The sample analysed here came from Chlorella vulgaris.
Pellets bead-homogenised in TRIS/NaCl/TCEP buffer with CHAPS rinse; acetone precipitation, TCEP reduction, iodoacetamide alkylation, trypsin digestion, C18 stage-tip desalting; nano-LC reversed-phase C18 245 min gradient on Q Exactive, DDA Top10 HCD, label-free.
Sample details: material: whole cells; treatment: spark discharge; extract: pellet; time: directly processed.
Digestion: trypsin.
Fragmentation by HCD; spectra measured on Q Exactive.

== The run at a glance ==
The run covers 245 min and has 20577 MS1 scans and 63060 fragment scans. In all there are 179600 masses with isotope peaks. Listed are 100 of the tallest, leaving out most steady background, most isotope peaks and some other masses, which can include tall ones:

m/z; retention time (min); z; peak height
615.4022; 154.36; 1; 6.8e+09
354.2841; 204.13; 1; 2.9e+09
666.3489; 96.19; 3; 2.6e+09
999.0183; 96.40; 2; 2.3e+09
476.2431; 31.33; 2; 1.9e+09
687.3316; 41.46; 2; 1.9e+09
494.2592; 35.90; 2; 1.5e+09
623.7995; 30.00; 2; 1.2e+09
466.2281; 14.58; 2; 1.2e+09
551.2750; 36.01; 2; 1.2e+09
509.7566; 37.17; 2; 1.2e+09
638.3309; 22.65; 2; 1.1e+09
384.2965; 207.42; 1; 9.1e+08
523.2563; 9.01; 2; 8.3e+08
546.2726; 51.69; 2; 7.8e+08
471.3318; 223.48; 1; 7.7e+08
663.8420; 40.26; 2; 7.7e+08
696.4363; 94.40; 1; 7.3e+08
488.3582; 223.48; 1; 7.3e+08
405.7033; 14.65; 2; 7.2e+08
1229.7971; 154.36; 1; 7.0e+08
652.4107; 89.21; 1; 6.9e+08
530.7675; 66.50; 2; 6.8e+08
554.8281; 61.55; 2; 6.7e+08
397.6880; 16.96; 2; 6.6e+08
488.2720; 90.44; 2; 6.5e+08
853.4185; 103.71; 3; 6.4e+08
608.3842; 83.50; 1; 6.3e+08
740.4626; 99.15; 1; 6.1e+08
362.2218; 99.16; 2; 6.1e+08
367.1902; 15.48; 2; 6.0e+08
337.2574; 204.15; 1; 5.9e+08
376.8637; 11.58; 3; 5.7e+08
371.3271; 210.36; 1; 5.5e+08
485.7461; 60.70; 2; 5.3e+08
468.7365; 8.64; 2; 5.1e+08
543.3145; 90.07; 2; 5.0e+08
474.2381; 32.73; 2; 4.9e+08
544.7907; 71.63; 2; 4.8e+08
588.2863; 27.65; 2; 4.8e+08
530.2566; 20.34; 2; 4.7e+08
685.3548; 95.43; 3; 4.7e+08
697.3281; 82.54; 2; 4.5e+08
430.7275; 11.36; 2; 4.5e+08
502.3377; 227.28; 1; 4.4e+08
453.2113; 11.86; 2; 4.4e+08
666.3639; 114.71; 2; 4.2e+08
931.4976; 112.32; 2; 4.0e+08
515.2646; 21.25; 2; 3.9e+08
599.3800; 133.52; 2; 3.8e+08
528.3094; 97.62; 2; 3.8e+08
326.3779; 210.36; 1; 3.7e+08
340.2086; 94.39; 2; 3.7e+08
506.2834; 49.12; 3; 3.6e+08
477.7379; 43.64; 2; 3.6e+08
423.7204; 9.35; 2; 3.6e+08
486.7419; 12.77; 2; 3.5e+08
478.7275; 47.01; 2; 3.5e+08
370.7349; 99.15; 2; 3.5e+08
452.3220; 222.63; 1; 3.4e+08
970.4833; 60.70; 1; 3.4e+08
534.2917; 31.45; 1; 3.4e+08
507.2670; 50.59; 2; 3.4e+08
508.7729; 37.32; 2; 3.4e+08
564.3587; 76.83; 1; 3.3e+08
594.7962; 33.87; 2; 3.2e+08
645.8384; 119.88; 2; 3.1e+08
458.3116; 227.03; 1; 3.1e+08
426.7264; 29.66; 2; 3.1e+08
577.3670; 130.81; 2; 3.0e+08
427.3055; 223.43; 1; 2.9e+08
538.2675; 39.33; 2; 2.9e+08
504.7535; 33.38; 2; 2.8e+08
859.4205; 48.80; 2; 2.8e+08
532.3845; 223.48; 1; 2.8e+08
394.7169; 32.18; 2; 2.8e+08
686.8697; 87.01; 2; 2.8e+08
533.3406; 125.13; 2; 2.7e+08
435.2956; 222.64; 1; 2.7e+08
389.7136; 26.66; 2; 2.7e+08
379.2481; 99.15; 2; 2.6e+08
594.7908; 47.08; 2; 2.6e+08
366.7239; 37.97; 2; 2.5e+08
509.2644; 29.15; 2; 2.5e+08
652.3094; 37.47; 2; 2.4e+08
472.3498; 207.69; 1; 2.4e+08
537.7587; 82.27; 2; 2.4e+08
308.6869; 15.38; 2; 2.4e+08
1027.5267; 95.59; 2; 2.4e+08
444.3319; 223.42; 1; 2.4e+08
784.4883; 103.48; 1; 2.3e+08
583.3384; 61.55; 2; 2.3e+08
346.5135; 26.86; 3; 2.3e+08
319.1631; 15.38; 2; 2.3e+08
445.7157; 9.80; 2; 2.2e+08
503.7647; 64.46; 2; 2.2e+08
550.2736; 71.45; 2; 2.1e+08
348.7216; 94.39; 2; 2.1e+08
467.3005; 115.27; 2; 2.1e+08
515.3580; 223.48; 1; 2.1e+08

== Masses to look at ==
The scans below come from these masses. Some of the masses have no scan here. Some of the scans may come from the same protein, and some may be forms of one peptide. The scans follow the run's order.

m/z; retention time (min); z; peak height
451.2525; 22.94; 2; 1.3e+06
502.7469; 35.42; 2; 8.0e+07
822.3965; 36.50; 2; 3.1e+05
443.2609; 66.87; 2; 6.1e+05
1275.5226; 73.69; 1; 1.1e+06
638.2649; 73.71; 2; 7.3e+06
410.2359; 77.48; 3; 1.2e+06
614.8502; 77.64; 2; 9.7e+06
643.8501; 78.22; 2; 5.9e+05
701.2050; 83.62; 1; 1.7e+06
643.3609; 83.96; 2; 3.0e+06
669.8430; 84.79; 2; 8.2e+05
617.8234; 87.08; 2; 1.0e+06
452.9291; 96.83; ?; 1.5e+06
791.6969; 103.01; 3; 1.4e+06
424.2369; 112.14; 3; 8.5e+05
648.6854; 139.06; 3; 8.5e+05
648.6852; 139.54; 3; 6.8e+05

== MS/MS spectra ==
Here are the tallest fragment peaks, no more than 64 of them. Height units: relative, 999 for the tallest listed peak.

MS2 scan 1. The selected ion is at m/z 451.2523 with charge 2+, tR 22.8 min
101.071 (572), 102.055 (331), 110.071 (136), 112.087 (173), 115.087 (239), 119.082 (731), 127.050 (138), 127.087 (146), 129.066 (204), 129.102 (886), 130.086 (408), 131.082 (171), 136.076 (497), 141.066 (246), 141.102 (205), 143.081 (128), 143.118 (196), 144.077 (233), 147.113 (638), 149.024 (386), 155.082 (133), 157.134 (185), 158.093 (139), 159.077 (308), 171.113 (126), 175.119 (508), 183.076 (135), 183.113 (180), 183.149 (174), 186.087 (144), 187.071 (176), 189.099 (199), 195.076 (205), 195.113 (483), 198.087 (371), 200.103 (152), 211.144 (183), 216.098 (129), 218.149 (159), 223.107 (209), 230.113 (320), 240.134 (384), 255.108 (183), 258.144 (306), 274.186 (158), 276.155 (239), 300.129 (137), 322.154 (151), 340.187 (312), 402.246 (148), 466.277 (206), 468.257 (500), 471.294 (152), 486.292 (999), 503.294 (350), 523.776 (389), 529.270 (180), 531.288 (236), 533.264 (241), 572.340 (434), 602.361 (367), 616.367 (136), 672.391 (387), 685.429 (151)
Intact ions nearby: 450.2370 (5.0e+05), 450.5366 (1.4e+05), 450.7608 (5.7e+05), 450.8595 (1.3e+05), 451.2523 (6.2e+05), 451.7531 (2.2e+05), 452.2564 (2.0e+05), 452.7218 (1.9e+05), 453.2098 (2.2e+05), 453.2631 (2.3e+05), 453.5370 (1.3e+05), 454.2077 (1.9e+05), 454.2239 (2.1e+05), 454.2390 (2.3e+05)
Peak annotations: 147.113: y1, 276.155: y2, 486.292: y4, 672.391: y6, 230.113: b2, 129.102: y1-18, 130.086: y1-17, 258.144: y2-18, 101.071: imm. Q, 102.055: imm. E
Call: TQSVPLEK (0.70)

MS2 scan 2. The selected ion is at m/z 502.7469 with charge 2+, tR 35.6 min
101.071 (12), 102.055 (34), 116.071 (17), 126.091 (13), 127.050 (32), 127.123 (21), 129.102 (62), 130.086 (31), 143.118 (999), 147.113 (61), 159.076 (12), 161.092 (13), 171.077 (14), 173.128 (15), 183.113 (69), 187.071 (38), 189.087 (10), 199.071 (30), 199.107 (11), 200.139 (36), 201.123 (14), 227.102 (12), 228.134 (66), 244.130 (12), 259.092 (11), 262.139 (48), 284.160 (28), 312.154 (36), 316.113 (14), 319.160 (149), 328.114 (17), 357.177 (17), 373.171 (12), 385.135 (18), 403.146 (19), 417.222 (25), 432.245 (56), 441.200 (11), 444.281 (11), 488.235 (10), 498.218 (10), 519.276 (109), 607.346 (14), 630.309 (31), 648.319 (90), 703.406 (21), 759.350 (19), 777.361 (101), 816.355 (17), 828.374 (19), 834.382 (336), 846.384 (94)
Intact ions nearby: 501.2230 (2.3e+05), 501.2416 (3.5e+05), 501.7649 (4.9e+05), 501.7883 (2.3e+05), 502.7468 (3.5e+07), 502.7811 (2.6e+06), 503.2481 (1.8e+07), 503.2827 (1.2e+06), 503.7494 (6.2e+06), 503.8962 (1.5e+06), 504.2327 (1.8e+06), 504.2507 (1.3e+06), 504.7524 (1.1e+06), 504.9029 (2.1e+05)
Peak annotations: 147.113: y1, 519.276: y4, 648.319: y5, 187.071: b1, 357.177: b3, 129.102: y1-18, 130.086: y1-17, 630.309: y5-18, 159.076: a1, 102.055: imm. E
Call: (cam)-EAVEEDKK (0.30); alternatively (cam)-EAVEEKDK (0.05)
The peaks leave doubt about the order of one residue pair.

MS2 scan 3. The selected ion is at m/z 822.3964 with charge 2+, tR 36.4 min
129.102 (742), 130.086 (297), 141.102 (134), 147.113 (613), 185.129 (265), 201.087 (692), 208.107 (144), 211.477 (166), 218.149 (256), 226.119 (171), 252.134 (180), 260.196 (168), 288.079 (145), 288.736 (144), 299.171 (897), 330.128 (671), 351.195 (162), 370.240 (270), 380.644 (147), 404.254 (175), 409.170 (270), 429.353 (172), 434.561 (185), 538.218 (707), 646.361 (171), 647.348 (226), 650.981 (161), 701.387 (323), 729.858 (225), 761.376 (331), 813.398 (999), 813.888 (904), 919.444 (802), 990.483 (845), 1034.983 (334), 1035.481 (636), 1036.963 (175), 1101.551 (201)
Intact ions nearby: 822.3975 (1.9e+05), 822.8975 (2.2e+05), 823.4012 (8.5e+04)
Peak annotations: 147.113: y1, 218.149: y2, 646.361: y8, 761.376: y9, 919.444: y11, 990.483: y12, 226.119: b2, 129.102: y1-18, 130.086: y1-17, 208.107: b2-18, 409.170: b4-17, 538.218: b5-17, 813.398: precursor-18(2+), 813.888: precursor-17(2+), 201.087: internal AE, 330.128: internal AEE
Call: QPAEEVAGTN(deam)GSAAAAAK (0.85)

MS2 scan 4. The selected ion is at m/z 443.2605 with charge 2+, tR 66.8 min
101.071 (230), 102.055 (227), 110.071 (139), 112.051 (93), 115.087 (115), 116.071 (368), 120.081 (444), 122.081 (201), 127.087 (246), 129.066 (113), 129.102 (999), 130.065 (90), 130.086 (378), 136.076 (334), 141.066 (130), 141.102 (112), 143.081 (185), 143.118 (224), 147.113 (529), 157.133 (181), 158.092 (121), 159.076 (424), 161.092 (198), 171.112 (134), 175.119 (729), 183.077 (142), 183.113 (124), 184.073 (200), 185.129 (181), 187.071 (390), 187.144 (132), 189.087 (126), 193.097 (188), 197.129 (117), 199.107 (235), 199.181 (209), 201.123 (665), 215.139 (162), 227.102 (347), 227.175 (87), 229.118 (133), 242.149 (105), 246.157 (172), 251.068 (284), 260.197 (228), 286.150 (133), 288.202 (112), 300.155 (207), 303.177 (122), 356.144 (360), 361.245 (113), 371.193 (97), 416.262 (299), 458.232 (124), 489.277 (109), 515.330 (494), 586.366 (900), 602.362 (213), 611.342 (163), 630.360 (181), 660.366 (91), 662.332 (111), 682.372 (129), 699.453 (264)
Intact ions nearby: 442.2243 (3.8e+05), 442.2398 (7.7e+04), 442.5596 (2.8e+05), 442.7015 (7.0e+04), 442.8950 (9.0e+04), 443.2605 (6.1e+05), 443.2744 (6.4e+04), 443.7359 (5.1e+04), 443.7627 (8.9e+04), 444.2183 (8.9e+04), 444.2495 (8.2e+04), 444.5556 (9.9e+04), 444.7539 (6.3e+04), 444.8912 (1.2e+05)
Peak annotations: 175.119: y1, 303.177: y2, 416.262: y3, 515.330: y4, 586.366: y5, 699.453: y6, 187.071: b2, 300.155: b3, 371.193: b4, 158.092: y1-17, 286.150: y2-17, 159.076: a2, 101.071: imm. Q
Call: DALAVLQR (0.95)

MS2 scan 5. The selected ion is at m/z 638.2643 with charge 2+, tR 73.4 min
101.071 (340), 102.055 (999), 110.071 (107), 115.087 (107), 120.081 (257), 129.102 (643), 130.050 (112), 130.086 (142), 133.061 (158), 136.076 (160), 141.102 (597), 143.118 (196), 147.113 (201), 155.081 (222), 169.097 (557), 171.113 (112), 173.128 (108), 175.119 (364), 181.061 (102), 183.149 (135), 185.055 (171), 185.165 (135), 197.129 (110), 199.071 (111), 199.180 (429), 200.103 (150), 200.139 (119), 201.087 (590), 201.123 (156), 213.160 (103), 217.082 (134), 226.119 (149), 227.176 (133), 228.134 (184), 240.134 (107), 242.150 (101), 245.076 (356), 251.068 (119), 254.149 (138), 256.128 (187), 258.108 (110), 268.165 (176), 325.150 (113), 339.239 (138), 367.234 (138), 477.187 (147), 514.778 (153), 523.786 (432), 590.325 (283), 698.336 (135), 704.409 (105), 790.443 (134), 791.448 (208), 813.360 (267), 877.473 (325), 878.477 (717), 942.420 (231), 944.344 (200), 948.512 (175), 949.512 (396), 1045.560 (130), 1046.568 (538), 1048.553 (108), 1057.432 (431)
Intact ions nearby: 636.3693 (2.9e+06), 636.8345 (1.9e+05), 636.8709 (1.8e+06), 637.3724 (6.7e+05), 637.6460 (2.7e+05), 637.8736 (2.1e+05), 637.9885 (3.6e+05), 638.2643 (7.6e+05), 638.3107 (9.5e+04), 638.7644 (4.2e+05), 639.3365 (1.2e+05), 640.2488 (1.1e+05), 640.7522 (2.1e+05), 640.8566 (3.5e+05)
Peak annotations: 268.165: b3, 367.234: b4, 698.336: b7, 813.360: b8, 1057.432: b10, 201.087: y2-18, 183.149: a2, 339.239: a4, 102.055: imm. E
Call: IPGVTDDDEDEA (0.90)

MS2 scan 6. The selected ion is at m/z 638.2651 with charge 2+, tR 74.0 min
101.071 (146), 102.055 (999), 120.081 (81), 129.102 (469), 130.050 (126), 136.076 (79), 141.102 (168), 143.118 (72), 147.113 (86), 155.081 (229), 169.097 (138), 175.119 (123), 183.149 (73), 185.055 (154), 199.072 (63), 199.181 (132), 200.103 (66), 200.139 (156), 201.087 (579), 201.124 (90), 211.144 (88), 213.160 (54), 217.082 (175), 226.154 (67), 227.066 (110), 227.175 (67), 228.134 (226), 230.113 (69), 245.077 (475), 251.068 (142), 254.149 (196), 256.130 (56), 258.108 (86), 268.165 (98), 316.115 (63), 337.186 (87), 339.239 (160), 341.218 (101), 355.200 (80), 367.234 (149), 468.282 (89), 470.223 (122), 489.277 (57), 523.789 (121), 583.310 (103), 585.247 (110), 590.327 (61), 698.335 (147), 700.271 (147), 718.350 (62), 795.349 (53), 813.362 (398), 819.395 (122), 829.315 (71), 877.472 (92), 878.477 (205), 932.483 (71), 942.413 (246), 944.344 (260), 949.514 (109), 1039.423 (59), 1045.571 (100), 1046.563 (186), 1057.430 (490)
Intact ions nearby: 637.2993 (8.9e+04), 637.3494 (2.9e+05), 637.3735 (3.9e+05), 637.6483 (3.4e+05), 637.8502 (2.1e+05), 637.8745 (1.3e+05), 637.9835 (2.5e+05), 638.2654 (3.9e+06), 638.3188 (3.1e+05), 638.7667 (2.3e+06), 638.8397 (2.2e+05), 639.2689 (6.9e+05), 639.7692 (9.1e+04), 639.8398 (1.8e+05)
The same precursor as scan 5. The peaks in common include that scan's b3, b4, b7, b8 and b10.
Peak annotations: 211.144: b2, 268.165: b3, 367.234: b4, 468.282: b5, 583.310: b6, 698.335: b7, 813.362: b8, 942.413: b9, 1057.430: b10, 201.087: y2-18, 316.115: y3-18, 795.349: b8-18, 1039.423: b10-18, 183.149: a2, 339.239: a4, 254.149: internal PGV, 355.200: internal PGVT, 470.223: internal PGVTD, 585.247: internal PGVTDD, 102.055: imm. E
Call: IPGVTDDDEDEA (0.98)

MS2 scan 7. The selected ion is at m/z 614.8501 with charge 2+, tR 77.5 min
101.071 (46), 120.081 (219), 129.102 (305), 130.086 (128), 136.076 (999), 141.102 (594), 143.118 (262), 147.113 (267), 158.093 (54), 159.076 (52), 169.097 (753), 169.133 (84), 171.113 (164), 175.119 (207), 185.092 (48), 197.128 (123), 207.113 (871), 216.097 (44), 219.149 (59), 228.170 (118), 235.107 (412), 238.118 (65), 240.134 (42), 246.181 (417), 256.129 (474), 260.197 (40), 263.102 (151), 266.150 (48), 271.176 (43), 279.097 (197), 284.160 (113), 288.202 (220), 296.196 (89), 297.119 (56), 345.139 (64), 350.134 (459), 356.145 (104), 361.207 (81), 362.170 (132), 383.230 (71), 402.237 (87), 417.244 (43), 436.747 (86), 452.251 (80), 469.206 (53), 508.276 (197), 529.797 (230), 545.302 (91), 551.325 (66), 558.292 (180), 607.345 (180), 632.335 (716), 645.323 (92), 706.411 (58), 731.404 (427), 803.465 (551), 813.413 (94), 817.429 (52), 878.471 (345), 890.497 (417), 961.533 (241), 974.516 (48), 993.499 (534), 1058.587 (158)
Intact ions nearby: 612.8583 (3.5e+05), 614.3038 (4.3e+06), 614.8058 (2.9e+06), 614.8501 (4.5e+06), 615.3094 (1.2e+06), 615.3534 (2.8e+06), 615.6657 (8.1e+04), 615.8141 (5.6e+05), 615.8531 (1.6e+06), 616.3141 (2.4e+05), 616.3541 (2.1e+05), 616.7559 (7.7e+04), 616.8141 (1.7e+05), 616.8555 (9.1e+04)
Peak annotations: 147.113: y1, 246.181: y2, 361.207: y3, 508.276: y4, 607.345: y5, 706.411: y6, 803.465: y7, 402.237: y7(2+), 890.497: y8, 961.533: y9, 1058.587: y10, 529.797: y10(2+), 171.113: b2, 129.102: y1-18, 130.086: y1-17, 228.170: y2-18, 436.747: y8-18(2+), 143.118: a2, 238.118: internal PAS-18, 240.134: internal APA, 256.129: internal PAS, 266.150: internal SPV-18, 284.160: internal SPV, 296.196: internal PVV, 362.170: internal VFD, 383.230: internal SPVV, 452.251: internal PASPV, 558.292: internal PVVFD, 120.081: imm. F
Call: VAPASPVVFDVK (0.99)
Probable second peptide in the scan: AYDFVSQEIR [z=2] - 175.119: y1, 235.107: b2, 288.202: y2, 350.134: b3, 417.244: y3, 545.302: y4, 632.335: y5, 731.404: y6, 878.471: y7, 993.499: y8

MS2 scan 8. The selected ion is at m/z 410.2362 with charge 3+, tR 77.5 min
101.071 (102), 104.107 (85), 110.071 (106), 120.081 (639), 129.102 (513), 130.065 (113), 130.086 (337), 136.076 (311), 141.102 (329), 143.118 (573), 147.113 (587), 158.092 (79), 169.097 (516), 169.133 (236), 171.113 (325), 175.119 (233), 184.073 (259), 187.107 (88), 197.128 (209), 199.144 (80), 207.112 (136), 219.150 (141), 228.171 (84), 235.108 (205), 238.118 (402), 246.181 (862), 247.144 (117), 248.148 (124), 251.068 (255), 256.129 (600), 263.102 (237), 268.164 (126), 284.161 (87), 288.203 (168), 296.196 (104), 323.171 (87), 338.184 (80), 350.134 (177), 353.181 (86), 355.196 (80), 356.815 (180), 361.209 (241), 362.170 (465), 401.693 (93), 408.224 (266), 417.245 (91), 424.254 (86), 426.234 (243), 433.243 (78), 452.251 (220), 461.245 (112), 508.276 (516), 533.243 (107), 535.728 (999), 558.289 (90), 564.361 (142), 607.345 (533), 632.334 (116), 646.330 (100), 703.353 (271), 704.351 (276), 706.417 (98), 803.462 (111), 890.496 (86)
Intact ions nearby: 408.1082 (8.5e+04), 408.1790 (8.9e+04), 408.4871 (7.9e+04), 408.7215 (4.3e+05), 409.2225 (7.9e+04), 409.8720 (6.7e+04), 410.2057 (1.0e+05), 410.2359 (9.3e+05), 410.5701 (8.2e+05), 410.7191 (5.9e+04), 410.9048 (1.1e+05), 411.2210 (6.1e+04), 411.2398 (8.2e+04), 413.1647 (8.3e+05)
The same neutral mass as scan 7, in a different charge state and at about the same time. Recurring here: that scan's y1, y2, y3, y4, y5, y6, y7 and y8.
Peak annotations: 147.113: y1, 246.181: y2, 361.209: y3, 508.276: y4, 607.345: y5, 706.417: y6, 803.462: y7, 890.496: y8, 171.113: b2, 268.164: b3, 426.234: b5, 129.102: y1-18, 130.086: y1-17, 228.171: y2-18, 408.224: b5-18, 143.118: a2, 238.118: internal PAS-18, 256.129: internal PAS, 284.161: internal SPV, 296.196: internal PVV, 353.181: internal PASP, 355.196: internal ASPV, 362.170: internal VFD, 452.251: internal PASPV, 558.289: internal PVVFD, 120.081: imm. F
Call: VAPASPVVFDVK (0.99)

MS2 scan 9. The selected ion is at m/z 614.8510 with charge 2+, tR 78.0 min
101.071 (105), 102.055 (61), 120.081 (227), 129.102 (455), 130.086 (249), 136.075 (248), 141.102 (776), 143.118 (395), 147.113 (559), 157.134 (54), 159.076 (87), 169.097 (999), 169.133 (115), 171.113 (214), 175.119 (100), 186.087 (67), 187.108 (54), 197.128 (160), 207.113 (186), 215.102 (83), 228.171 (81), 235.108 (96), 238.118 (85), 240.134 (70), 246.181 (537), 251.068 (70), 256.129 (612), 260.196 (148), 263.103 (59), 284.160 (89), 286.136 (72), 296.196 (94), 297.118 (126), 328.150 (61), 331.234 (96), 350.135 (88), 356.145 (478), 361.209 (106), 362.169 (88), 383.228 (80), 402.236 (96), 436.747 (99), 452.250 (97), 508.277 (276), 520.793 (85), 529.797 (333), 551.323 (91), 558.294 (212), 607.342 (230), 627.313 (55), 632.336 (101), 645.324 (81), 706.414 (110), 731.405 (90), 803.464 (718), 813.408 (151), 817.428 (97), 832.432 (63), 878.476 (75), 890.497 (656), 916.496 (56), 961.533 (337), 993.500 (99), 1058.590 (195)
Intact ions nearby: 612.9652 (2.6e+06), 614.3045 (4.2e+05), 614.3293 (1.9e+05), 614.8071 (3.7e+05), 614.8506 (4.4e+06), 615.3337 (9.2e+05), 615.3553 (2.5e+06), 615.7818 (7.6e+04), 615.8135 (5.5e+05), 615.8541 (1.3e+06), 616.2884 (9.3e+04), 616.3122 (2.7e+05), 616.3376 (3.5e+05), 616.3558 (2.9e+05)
The same neutral mass as scan 8, at another charge. The peaks in common include that scan's y1, y2, y3, y4, y5, y6, y7 and y8.
Peak annotations: 147.113: y1, 246.181: y2, 361.209: y3, 508.277: y4, 607.342: y5, 706.414: y6, 803.464: y7, 402.236: y7(2+), 890.497: y8, 961.533: y9, 1058.590: y10, 529.797: y10(2+), 171.113: b2, 129.102: y1-18, 130.086: y1-17, 228.171: y2-18, 436.747: y8-18(2+), 520.793: y10-18(2+), 143.118: a2, 141.102: internal AP-28, 159.076: internal AS, 169.097: internal AP, 169.133: internal PV-28, 187.108: internal DV-28, 197.128: internal PV, 215.102: internal DV, 238.118: internal PAS-18, 240.134: internal APA, 256.129: internal PAS, 263.103: internal FD, 284.160: internal SPV, 296.196: internal PVV, 362.169: internal VFD, 383.228: internal SPVV, 452.250: internal PASPV, 558.294: internal PVVFD, 120.081: imm. F
Call: VAPASPVVFDVK (0.99)
Probable second peptide in the scan: AYDFVSQEIR [z=2] - 175.119: y1, 235.108: b2, 350.135: b3, 632.336: y5, 731.405: y6, 878.476: y7, 993.500: y8

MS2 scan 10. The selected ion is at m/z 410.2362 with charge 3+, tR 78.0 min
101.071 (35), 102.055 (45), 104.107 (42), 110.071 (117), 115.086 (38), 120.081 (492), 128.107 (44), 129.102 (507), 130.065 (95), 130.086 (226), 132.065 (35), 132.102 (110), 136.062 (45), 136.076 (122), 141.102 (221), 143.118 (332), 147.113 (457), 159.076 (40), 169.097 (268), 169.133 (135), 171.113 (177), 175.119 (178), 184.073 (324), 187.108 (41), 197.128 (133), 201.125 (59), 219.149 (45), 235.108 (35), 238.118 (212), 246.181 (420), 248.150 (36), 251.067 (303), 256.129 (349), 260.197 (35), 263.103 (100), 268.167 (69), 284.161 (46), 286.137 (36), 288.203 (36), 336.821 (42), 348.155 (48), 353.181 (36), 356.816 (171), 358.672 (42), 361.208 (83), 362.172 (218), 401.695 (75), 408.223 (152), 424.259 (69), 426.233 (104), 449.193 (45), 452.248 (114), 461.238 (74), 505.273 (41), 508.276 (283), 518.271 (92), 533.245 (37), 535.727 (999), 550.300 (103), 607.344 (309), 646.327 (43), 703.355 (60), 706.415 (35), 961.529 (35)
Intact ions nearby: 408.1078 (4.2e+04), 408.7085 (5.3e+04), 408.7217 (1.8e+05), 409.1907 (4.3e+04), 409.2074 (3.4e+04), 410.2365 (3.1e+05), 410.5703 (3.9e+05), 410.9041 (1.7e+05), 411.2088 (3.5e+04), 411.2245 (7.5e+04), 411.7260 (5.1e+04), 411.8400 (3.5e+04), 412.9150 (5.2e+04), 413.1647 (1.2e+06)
The same precursor as scan 8. Recurring here: that scan's b3, b5, y1, y2, y3, y4, y5 and y6.
Peak annotations: 147.113: y1, 246.181: y2, 361.208: y3, 508.276: y4, 607.344: y5, 706.415: y6, 961.529: y9, 171.113: b2, 268.167: b3, 426.233: b5, 129.102: y1-18, 130.086: y1-17, 408.223: b5-18, 505.273: b6-18, 143.118: a2, 238.118: internal PAS-18, 256.129: internal PAS, 284.161: internal SPV, 353.181: internal PASP, 362.172: internal VFD, 452.248: internal PASPV, 461.238: internal VVFD, 120.081: imm. F
Call: VAPASPVVFDVK (0.99)

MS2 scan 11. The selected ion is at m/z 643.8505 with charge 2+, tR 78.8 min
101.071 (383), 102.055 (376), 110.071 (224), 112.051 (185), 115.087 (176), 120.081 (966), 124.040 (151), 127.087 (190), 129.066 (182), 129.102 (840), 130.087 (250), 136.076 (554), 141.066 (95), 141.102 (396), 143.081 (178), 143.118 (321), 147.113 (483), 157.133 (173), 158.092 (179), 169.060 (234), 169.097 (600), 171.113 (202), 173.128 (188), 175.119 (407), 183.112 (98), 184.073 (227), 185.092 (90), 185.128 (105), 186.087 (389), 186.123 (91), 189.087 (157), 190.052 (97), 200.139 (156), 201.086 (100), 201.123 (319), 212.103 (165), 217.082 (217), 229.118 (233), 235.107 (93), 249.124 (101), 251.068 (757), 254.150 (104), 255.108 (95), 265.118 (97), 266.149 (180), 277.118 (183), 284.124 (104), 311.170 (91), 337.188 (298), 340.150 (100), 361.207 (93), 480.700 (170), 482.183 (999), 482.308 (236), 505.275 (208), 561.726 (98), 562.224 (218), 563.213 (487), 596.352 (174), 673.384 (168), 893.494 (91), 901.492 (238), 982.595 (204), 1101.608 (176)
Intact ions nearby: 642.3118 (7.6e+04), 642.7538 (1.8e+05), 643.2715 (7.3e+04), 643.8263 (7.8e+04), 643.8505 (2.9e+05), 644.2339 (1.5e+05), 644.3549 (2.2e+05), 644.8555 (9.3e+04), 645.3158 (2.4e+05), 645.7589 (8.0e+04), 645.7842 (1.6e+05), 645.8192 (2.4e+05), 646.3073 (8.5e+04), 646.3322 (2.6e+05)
Peak annotations: 147.113: y1, 361.207: y3, 673.384: y6, 901.492: y8, 1101.608: y10, 186.087: b2, 129.102: y1-18, 130.087: y1-17, 169.060: b2-17, 255.108: b3-18, 158.092: a2, 101.071: imm. Q
Call: GQSIDINVVVDK (0.90)

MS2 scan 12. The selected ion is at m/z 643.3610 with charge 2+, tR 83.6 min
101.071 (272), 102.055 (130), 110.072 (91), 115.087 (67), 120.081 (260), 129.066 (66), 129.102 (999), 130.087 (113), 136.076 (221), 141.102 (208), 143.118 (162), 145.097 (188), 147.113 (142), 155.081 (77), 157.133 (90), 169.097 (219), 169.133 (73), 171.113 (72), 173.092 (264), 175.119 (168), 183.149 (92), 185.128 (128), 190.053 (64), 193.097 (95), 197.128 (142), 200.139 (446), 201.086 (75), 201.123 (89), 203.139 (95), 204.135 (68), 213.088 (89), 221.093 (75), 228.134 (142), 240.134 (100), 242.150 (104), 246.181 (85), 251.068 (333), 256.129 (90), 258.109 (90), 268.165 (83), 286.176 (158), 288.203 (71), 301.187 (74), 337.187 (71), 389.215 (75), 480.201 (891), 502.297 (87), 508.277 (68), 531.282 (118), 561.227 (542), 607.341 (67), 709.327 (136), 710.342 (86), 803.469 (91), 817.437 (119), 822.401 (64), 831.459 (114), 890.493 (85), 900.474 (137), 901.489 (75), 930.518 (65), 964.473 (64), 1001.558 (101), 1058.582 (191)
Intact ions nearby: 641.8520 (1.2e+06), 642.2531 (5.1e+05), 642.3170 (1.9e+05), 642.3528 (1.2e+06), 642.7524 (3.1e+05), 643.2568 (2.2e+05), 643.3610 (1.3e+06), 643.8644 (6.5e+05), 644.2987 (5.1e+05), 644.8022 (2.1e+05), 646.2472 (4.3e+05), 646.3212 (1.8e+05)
Against scan 9, the neutral mass is about 57.02 Da heavier. Recurring here: that scan's y1, y2, y4, y5, y7, y8 and y10. Moved by the same mass: scan 9's b2 to 228.134.
Peak annotations: 147.113: y1, 246.181: y2, 508.277: y4, 607.341: y5, 803.469: y7, 890.493: y8, 1058.582: y10, 228.134: b2, 130.087: y1-17, 129.102: a1, 200.139: a2, 240.134: internal APA, 256.129: internal PAS, 120.081: imm. F
Call: (cam)-VAPASPVVFDVK (0.70)

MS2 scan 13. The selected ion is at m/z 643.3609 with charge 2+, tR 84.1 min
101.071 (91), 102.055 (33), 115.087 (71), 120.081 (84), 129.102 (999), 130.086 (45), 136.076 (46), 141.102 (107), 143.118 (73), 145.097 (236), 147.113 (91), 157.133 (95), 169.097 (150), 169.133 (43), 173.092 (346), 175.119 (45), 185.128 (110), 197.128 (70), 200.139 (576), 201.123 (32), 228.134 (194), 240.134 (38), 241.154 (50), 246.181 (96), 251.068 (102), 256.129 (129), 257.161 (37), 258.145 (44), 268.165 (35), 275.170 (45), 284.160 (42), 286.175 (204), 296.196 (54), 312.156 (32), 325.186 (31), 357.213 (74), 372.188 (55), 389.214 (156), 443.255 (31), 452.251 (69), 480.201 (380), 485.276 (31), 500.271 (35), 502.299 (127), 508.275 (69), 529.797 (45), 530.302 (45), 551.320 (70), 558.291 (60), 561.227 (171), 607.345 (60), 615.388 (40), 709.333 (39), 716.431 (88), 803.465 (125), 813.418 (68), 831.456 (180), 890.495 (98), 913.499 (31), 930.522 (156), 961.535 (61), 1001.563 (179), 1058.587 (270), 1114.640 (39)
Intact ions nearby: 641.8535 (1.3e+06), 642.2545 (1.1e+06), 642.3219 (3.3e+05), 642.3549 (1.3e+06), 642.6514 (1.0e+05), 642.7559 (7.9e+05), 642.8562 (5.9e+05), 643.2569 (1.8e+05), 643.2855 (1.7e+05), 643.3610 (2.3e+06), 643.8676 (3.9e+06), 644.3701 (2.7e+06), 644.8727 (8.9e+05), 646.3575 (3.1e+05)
Against scan 9, this peptide measures about 57.02 Da heavier. Recurring here: that scan's y2, y4, y5, y7, y8, y9, y10 and y10(2+). Moved by the same mass: that scan's b2 to 228.134.
Peak annotations: 147.113: y1, 246.181: y2, 508.275: y4, 607.345: y5, 803.465: y7, 890.495: y8, 961.535: y9, 1058.587: y10, 529.797: y10(2+), 228.134: b2, 325.186: b3, 130.086: y1-17, 129.102: a1, 200.139: a2, 240.134: internal APA, 256.129: internal PAS, 284.160: internal SPV, 296.196: internal PVV, 452.251: internal PASPV, 551.320: internal PASPVV, 558.291: internal PVVFD, 120.081: imm. F, 530.302: y10(2+) isotope
Call: (cam)-VAPASPVVFDVK (0.70)

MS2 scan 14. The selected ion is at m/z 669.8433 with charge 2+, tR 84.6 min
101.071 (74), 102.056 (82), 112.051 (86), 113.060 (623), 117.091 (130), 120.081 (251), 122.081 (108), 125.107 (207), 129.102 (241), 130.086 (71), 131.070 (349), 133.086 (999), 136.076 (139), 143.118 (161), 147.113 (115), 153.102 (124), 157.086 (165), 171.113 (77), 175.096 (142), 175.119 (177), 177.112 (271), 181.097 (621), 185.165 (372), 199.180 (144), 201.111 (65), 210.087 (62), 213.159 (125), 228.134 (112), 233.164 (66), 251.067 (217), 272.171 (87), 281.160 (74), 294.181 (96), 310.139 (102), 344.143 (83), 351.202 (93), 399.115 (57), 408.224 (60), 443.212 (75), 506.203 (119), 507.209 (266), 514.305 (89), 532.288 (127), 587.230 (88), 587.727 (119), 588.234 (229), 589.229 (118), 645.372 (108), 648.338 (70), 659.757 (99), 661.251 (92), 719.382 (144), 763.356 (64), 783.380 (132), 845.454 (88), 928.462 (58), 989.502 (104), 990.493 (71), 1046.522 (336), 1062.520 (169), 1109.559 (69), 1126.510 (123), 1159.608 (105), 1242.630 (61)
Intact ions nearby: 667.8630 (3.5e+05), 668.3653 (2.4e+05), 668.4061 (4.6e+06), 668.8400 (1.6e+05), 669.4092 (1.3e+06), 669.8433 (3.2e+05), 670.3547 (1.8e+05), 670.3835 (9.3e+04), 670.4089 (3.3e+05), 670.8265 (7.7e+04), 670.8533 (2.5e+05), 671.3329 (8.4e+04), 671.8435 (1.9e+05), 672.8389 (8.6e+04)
Peak annotations: 175.119: y1, 783.380: y7, 1126.510: y10, 213.159: b2, 443.212: b4, 719.382: y7-64, 1062.520: y10-64, 185.165: a2, 120.081: imm. F
Call: VIDDIAVM(ox)GFSR (0.90)

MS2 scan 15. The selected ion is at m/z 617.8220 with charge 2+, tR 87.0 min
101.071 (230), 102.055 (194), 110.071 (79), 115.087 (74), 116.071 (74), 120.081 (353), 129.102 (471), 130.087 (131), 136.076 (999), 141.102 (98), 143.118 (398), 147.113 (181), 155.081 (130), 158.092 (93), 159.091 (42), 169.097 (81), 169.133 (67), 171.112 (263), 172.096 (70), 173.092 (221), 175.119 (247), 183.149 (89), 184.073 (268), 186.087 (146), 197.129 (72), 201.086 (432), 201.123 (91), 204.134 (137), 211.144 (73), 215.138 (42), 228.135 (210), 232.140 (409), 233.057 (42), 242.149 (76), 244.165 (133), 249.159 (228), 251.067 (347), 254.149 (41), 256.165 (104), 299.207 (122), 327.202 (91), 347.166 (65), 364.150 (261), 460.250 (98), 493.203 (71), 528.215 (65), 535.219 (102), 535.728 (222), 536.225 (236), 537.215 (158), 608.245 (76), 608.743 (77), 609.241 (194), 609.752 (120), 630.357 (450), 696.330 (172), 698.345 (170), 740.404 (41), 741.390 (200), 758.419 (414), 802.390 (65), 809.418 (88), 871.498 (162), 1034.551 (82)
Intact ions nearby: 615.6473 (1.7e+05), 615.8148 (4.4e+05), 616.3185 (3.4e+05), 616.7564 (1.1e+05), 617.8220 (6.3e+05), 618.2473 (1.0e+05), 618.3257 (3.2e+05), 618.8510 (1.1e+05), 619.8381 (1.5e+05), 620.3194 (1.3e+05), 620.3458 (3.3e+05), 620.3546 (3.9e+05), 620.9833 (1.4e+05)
Peak annotations: 175.119: y1, 232.140: y2, 347.166: y3, 460.250: y4, 630.357: y6, 758.419: y7, 871.498: y8, 201.086: b2, 364.150: b3, 158.092: y1-17, 740.404: y7-18, 741.390: y7-17, 173.092: a2, 101.071: imm. Q, 102.055: imm. E, 136.076: imm. Y
Call: AEYIQGILDGR (0.99)

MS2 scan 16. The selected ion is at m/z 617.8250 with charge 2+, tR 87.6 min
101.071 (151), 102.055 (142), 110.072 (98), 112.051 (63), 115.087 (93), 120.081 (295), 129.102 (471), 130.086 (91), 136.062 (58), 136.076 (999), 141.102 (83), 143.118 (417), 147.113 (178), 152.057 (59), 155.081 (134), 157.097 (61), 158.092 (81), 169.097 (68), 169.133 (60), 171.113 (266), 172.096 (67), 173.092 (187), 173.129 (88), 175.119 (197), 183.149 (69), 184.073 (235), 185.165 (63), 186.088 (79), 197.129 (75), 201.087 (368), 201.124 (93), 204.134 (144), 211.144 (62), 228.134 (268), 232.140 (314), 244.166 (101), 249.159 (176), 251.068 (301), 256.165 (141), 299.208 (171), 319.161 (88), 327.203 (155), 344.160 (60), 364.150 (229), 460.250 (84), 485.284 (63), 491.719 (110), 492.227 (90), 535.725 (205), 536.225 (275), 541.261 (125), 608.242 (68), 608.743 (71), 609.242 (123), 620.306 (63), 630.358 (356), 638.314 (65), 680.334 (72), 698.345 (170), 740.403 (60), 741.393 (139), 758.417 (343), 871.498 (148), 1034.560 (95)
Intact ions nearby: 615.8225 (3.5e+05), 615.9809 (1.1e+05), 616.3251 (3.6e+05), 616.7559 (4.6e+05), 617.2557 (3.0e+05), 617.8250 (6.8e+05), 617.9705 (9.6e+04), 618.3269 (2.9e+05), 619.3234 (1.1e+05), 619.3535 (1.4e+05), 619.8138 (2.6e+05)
The same precursor as scan 15. Shared peaks include scan 15's b2, b3, y1, y2, y4, y6, y7 and y8.
Peak annotations: 175.119: y1, 232.140: y2, 460.250: y4, 630.358: y6, 758.417: y7, 871.498: y8, 1034.560: y9, 201.087: b2, 364.150: b3, 158.092: y1-17, 740.403: y7-18, 741.393: y7-17, 173.092: a2, 101.071: imm. Q, 102.055: imm. E, 136.076: imm. Y
Call: AEYIQGILDGR (0.99)

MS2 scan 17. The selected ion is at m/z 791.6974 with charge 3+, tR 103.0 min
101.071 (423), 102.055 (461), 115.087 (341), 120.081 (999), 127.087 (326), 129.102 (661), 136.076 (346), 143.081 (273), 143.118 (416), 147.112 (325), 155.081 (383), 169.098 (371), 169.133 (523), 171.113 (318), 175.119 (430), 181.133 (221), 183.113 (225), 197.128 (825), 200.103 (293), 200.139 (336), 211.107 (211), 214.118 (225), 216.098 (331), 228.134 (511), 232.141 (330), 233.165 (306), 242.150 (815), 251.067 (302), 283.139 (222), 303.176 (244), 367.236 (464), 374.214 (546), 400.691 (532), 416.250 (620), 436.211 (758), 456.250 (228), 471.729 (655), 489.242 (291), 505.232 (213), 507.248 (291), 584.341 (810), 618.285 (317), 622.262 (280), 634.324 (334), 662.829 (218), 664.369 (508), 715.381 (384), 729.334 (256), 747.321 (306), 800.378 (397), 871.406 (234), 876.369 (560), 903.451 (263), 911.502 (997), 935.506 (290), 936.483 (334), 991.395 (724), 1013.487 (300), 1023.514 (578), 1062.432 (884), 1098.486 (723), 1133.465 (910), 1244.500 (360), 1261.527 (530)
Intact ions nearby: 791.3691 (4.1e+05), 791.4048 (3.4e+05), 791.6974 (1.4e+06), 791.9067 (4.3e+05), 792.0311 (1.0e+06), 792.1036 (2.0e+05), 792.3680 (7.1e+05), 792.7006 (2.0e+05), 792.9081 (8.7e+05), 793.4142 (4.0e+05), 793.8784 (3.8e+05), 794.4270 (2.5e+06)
Peak annotations: 175.119: y1, 232.141: y2, 303.176: y3, 374.214: y4, 489.242: y5, 618.285: y6, 747.321: y7, 876.369: y8, 991.395: y9, 1062.432: y10, 1133.465: y11, 1261.527: y12, 228.134: b2, 456.250: b4, 729.334: b7, 800.378: b8, 871.406: b9, 1013.487: b11, 1244.500: y12-17, 622.262: y12-18(2+), 211.107: b2-17, 101.071: a1, 200.139: a2, 200.103: internal AAG, 214.118: internal AAA, 242.150: internal AAV, 102.055: imm. E
Call: QVEVDSAAAAAVQAADEEEDAAGR (0.95)

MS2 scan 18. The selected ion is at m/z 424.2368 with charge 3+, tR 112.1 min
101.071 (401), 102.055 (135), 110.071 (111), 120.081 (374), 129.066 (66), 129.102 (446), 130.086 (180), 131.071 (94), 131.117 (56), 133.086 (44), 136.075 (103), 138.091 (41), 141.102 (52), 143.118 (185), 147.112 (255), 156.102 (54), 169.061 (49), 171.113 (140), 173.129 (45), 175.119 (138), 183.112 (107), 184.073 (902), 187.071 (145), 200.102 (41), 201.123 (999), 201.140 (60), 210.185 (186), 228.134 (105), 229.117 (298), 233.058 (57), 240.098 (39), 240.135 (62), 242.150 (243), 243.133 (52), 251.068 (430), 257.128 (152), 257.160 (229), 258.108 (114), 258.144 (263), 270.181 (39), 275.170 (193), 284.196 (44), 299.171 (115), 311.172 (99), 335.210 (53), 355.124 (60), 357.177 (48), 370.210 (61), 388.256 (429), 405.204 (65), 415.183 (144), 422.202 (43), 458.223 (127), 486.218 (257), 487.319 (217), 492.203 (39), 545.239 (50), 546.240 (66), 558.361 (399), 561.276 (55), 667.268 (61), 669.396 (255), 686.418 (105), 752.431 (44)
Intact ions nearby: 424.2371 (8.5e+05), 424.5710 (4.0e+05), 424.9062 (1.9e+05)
Peak annotations: 147.112: y1, 275.170: y2, 138.091: y2(2+), 388.256: y3, 487.319: y4, 558.361: y5, 686.418: y6, 229.117: b2, 415.183: b4, 486.218: b5, 129.102: y1-18, 130.086: y1-17, 257.160: y2-18, 258.144: y2-17, 669.396: y6-17, 201.123: a2, 458.223: a5, 228.134: internal GAV, 240.098: internal EGA-18, 258.108: internal EGA, 284.196: internal AVL, 299.171: internal AVQ, 357.177: internal EGAV, 370.210: internal AVQA, 101.071: imm. Q, 102.055: imm. E
Call: DLEGAVQAVLQK (0.99)

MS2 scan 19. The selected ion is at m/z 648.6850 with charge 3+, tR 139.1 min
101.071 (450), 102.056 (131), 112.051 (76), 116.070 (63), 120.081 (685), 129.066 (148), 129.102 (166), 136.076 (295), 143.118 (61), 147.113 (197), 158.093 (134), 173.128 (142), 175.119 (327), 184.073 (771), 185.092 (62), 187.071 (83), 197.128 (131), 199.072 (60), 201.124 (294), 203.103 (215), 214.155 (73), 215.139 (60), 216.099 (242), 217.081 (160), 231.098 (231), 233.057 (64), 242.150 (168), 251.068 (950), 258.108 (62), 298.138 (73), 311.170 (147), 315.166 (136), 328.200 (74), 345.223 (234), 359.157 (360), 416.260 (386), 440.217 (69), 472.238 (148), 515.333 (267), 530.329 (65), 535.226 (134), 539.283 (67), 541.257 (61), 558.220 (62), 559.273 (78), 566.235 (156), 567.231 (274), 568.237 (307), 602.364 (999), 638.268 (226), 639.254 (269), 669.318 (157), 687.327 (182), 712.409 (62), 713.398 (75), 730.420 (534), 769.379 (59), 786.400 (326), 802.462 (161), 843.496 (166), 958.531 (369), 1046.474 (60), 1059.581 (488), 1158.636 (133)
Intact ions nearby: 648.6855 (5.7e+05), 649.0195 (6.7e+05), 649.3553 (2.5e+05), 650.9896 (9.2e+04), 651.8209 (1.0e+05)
Peak annotations: 175.119: y1, 345.223: y3, 416.260: y4, 515.333: y5, 602.364: y6, 730.420: y7, 843.496: y8, 958.531: y9, 1059.581: y10, 1158.636: y11, 231.098: b2, 359.157: b3, 472.238: b4, 559.273: b5, 687.327: b6, 786.400: b7, 158.093: y1-17, 328.200: y3-17, 712.409: y7-18, 713.398: y7-17, 541.257: b5-18, 669.318: b6-18, 769.379: b7-17, 203.103: a2, 129.066: internal AG, 173.128: internal IS-28, 199.072: internal TD-18, 201.124: internal IS, 214.155: internal QI-28, 216.099: internal SQ, 217.081: internal TD, 242.150: internal QI, 258.108: internal EQ, 315.166: internal SQV, 101.071: imm. Q, 102.056: imm. E
Call: TEQISQVVTDLQSVAGLR (0.99)

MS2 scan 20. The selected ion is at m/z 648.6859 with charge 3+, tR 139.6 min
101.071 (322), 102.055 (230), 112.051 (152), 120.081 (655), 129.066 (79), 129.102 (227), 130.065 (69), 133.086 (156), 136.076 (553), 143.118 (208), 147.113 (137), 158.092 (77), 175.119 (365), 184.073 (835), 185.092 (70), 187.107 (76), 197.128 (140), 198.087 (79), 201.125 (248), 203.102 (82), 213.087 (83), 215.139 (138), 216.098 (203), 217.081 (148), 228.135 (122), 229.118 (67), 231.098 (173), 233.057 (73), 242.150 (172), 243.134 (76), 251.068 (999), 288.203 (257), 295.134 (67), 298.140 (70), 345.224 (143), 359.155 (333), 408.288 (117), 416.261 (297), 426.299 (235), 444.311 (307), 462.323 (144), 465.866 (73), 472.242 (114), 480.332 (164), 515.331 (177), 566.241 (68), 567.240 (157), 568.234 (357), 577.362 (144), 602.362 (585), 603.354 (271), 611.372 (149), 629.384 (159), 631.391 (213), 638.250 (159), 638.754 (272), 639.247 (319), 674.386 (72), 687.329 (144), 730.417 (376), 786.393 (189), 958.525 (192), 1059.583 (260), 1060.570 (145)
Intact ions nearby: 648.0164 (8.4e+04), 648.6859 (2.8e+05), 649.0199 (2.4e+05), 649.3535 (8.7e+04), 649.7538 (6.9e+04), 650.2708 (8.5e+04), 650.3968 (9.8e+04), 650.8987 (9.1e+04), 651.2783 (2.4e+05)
The same precursor as scan 19. Shared peaks include that scan's y1, y3, y4, y5, y6, y7, y9 and y10.
Peak annotations: 175.119: y1, 288.203: y2, 345.224: y3, 416.261: y4, 515.331: y5, 602.362: y6, 730.417: y7, 958.525: y9, 1059.583: y10, 231.098: b2, 359.155: b3, 472.242: b4, 687.329: b6, 786.393: b7, 158.092: y1-17, 213.087: b2-18, 203.102: a2, 228.135: internal VAG, 242.150: internal AGL, 101.071: imm. Q, 102.055: imm. E
Call: TEQISQVVTDLQSVAGLR (0.99)

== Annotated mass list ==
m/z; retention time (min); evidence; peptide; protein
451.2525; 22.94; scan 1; TQSVPLEK (uncertain); DUF1421 domain-containing protein (A0A9D4TZ79), if the peptide is right
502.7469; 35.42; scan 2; (cam)-EAVEEDKK (only a guess); vesicle-fusing ATPase (A0A9D4TM76), if the peptide is right
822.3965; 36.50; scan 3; QPAEEVAGTN(deam)GSAAAAAK; vesicle-fusing ATPase (A0A9D4TM76)
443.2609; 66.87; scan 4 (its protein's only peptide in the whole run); DALAVLQR; Uncharacterized protein (A0A9D4TNV1) (rests on one peptide)
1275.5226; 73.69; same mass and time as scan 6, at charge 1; IPGVTDDDEDEA; peptidylprolyl isomerase (A0A9D4YZL8)
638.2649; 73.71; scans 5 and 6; IPGVTDDDEDEA; peptidylprolyl isomerase (A0A9D4YZL8)
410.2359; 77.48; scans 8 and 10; VAPASPVVFDVK; peptidylprolyl isomerase (A0A9D4YZL8)
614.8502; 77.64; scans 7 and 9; VAPASPVVFDVK; peptidylprolyl isomerase (A0A9D4YZL8)
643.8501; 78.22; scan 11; GQSIDINVVVDK; DUF1421 domain-containing protein (A0A9D4TZ79)
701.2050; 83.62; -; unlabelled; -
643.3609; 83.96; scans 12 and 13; (cam)-VAPASPVVFDVK (uncertain); peptidylprolyl isomerase (A0A9D4YZL8), if the peptide is right
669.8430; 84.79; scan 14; VIDDIAVM(ox)GFSR; DUF1421 domain-containing protein (A0A9D4TZ79)
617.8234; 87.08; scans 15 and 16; AEYIQGILDGR; vesicle-fusing ATPase (A0A9D4TM76)
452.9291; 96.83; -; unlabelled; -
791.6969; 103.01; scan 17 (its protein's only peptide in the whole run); QVEVDSAAAAAVQAADEEEDAAGR; ZNF380 coiled-coil domain-containing protein (A0A9D4TPV5) (rests on one peptide)
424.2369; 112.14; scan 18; DLEGAVQAVLQK; DUF1421 domain-containing protein (A0A9D4TZ79)
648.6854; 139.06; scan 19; TEQISQVVTDLQSVAGLR; DUF1421 domain-containing protein (A0A9D4TZ79)
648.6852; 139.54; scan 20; TEQISQVVTDLQSVAGLR; DUF1421 domain-containing protein (A0A9D4TZ79)

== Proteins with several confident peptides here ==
- Scans 3, 15 and 16: 2 peptides of vesicle-fusing ATPase (D9Q98_007513, A0A9D4TM76). These scans cover residues 82-110 of its 460 residues. Scan 2 may belong here too.
- Scans 5, 6, 7, 8, 9 and 10: 2 peptides of peptidylprolyl isomerase (D9Q98_002957, A0A9D4YZL8). These scans cover residues 188-199 and 203-214 of its 214 residues. Scans 12 and 13 may belong here too.
- Scans 11, 14, 18, 19 and 20: 4 peptides of DUF1421 domain-containing protein (D9Q98_000936, A0A9D4TZ79). These scans cover residues 61-72, 95-112, 436-447 and 461-472 of its 477 residues. Scan 1 may belong here too.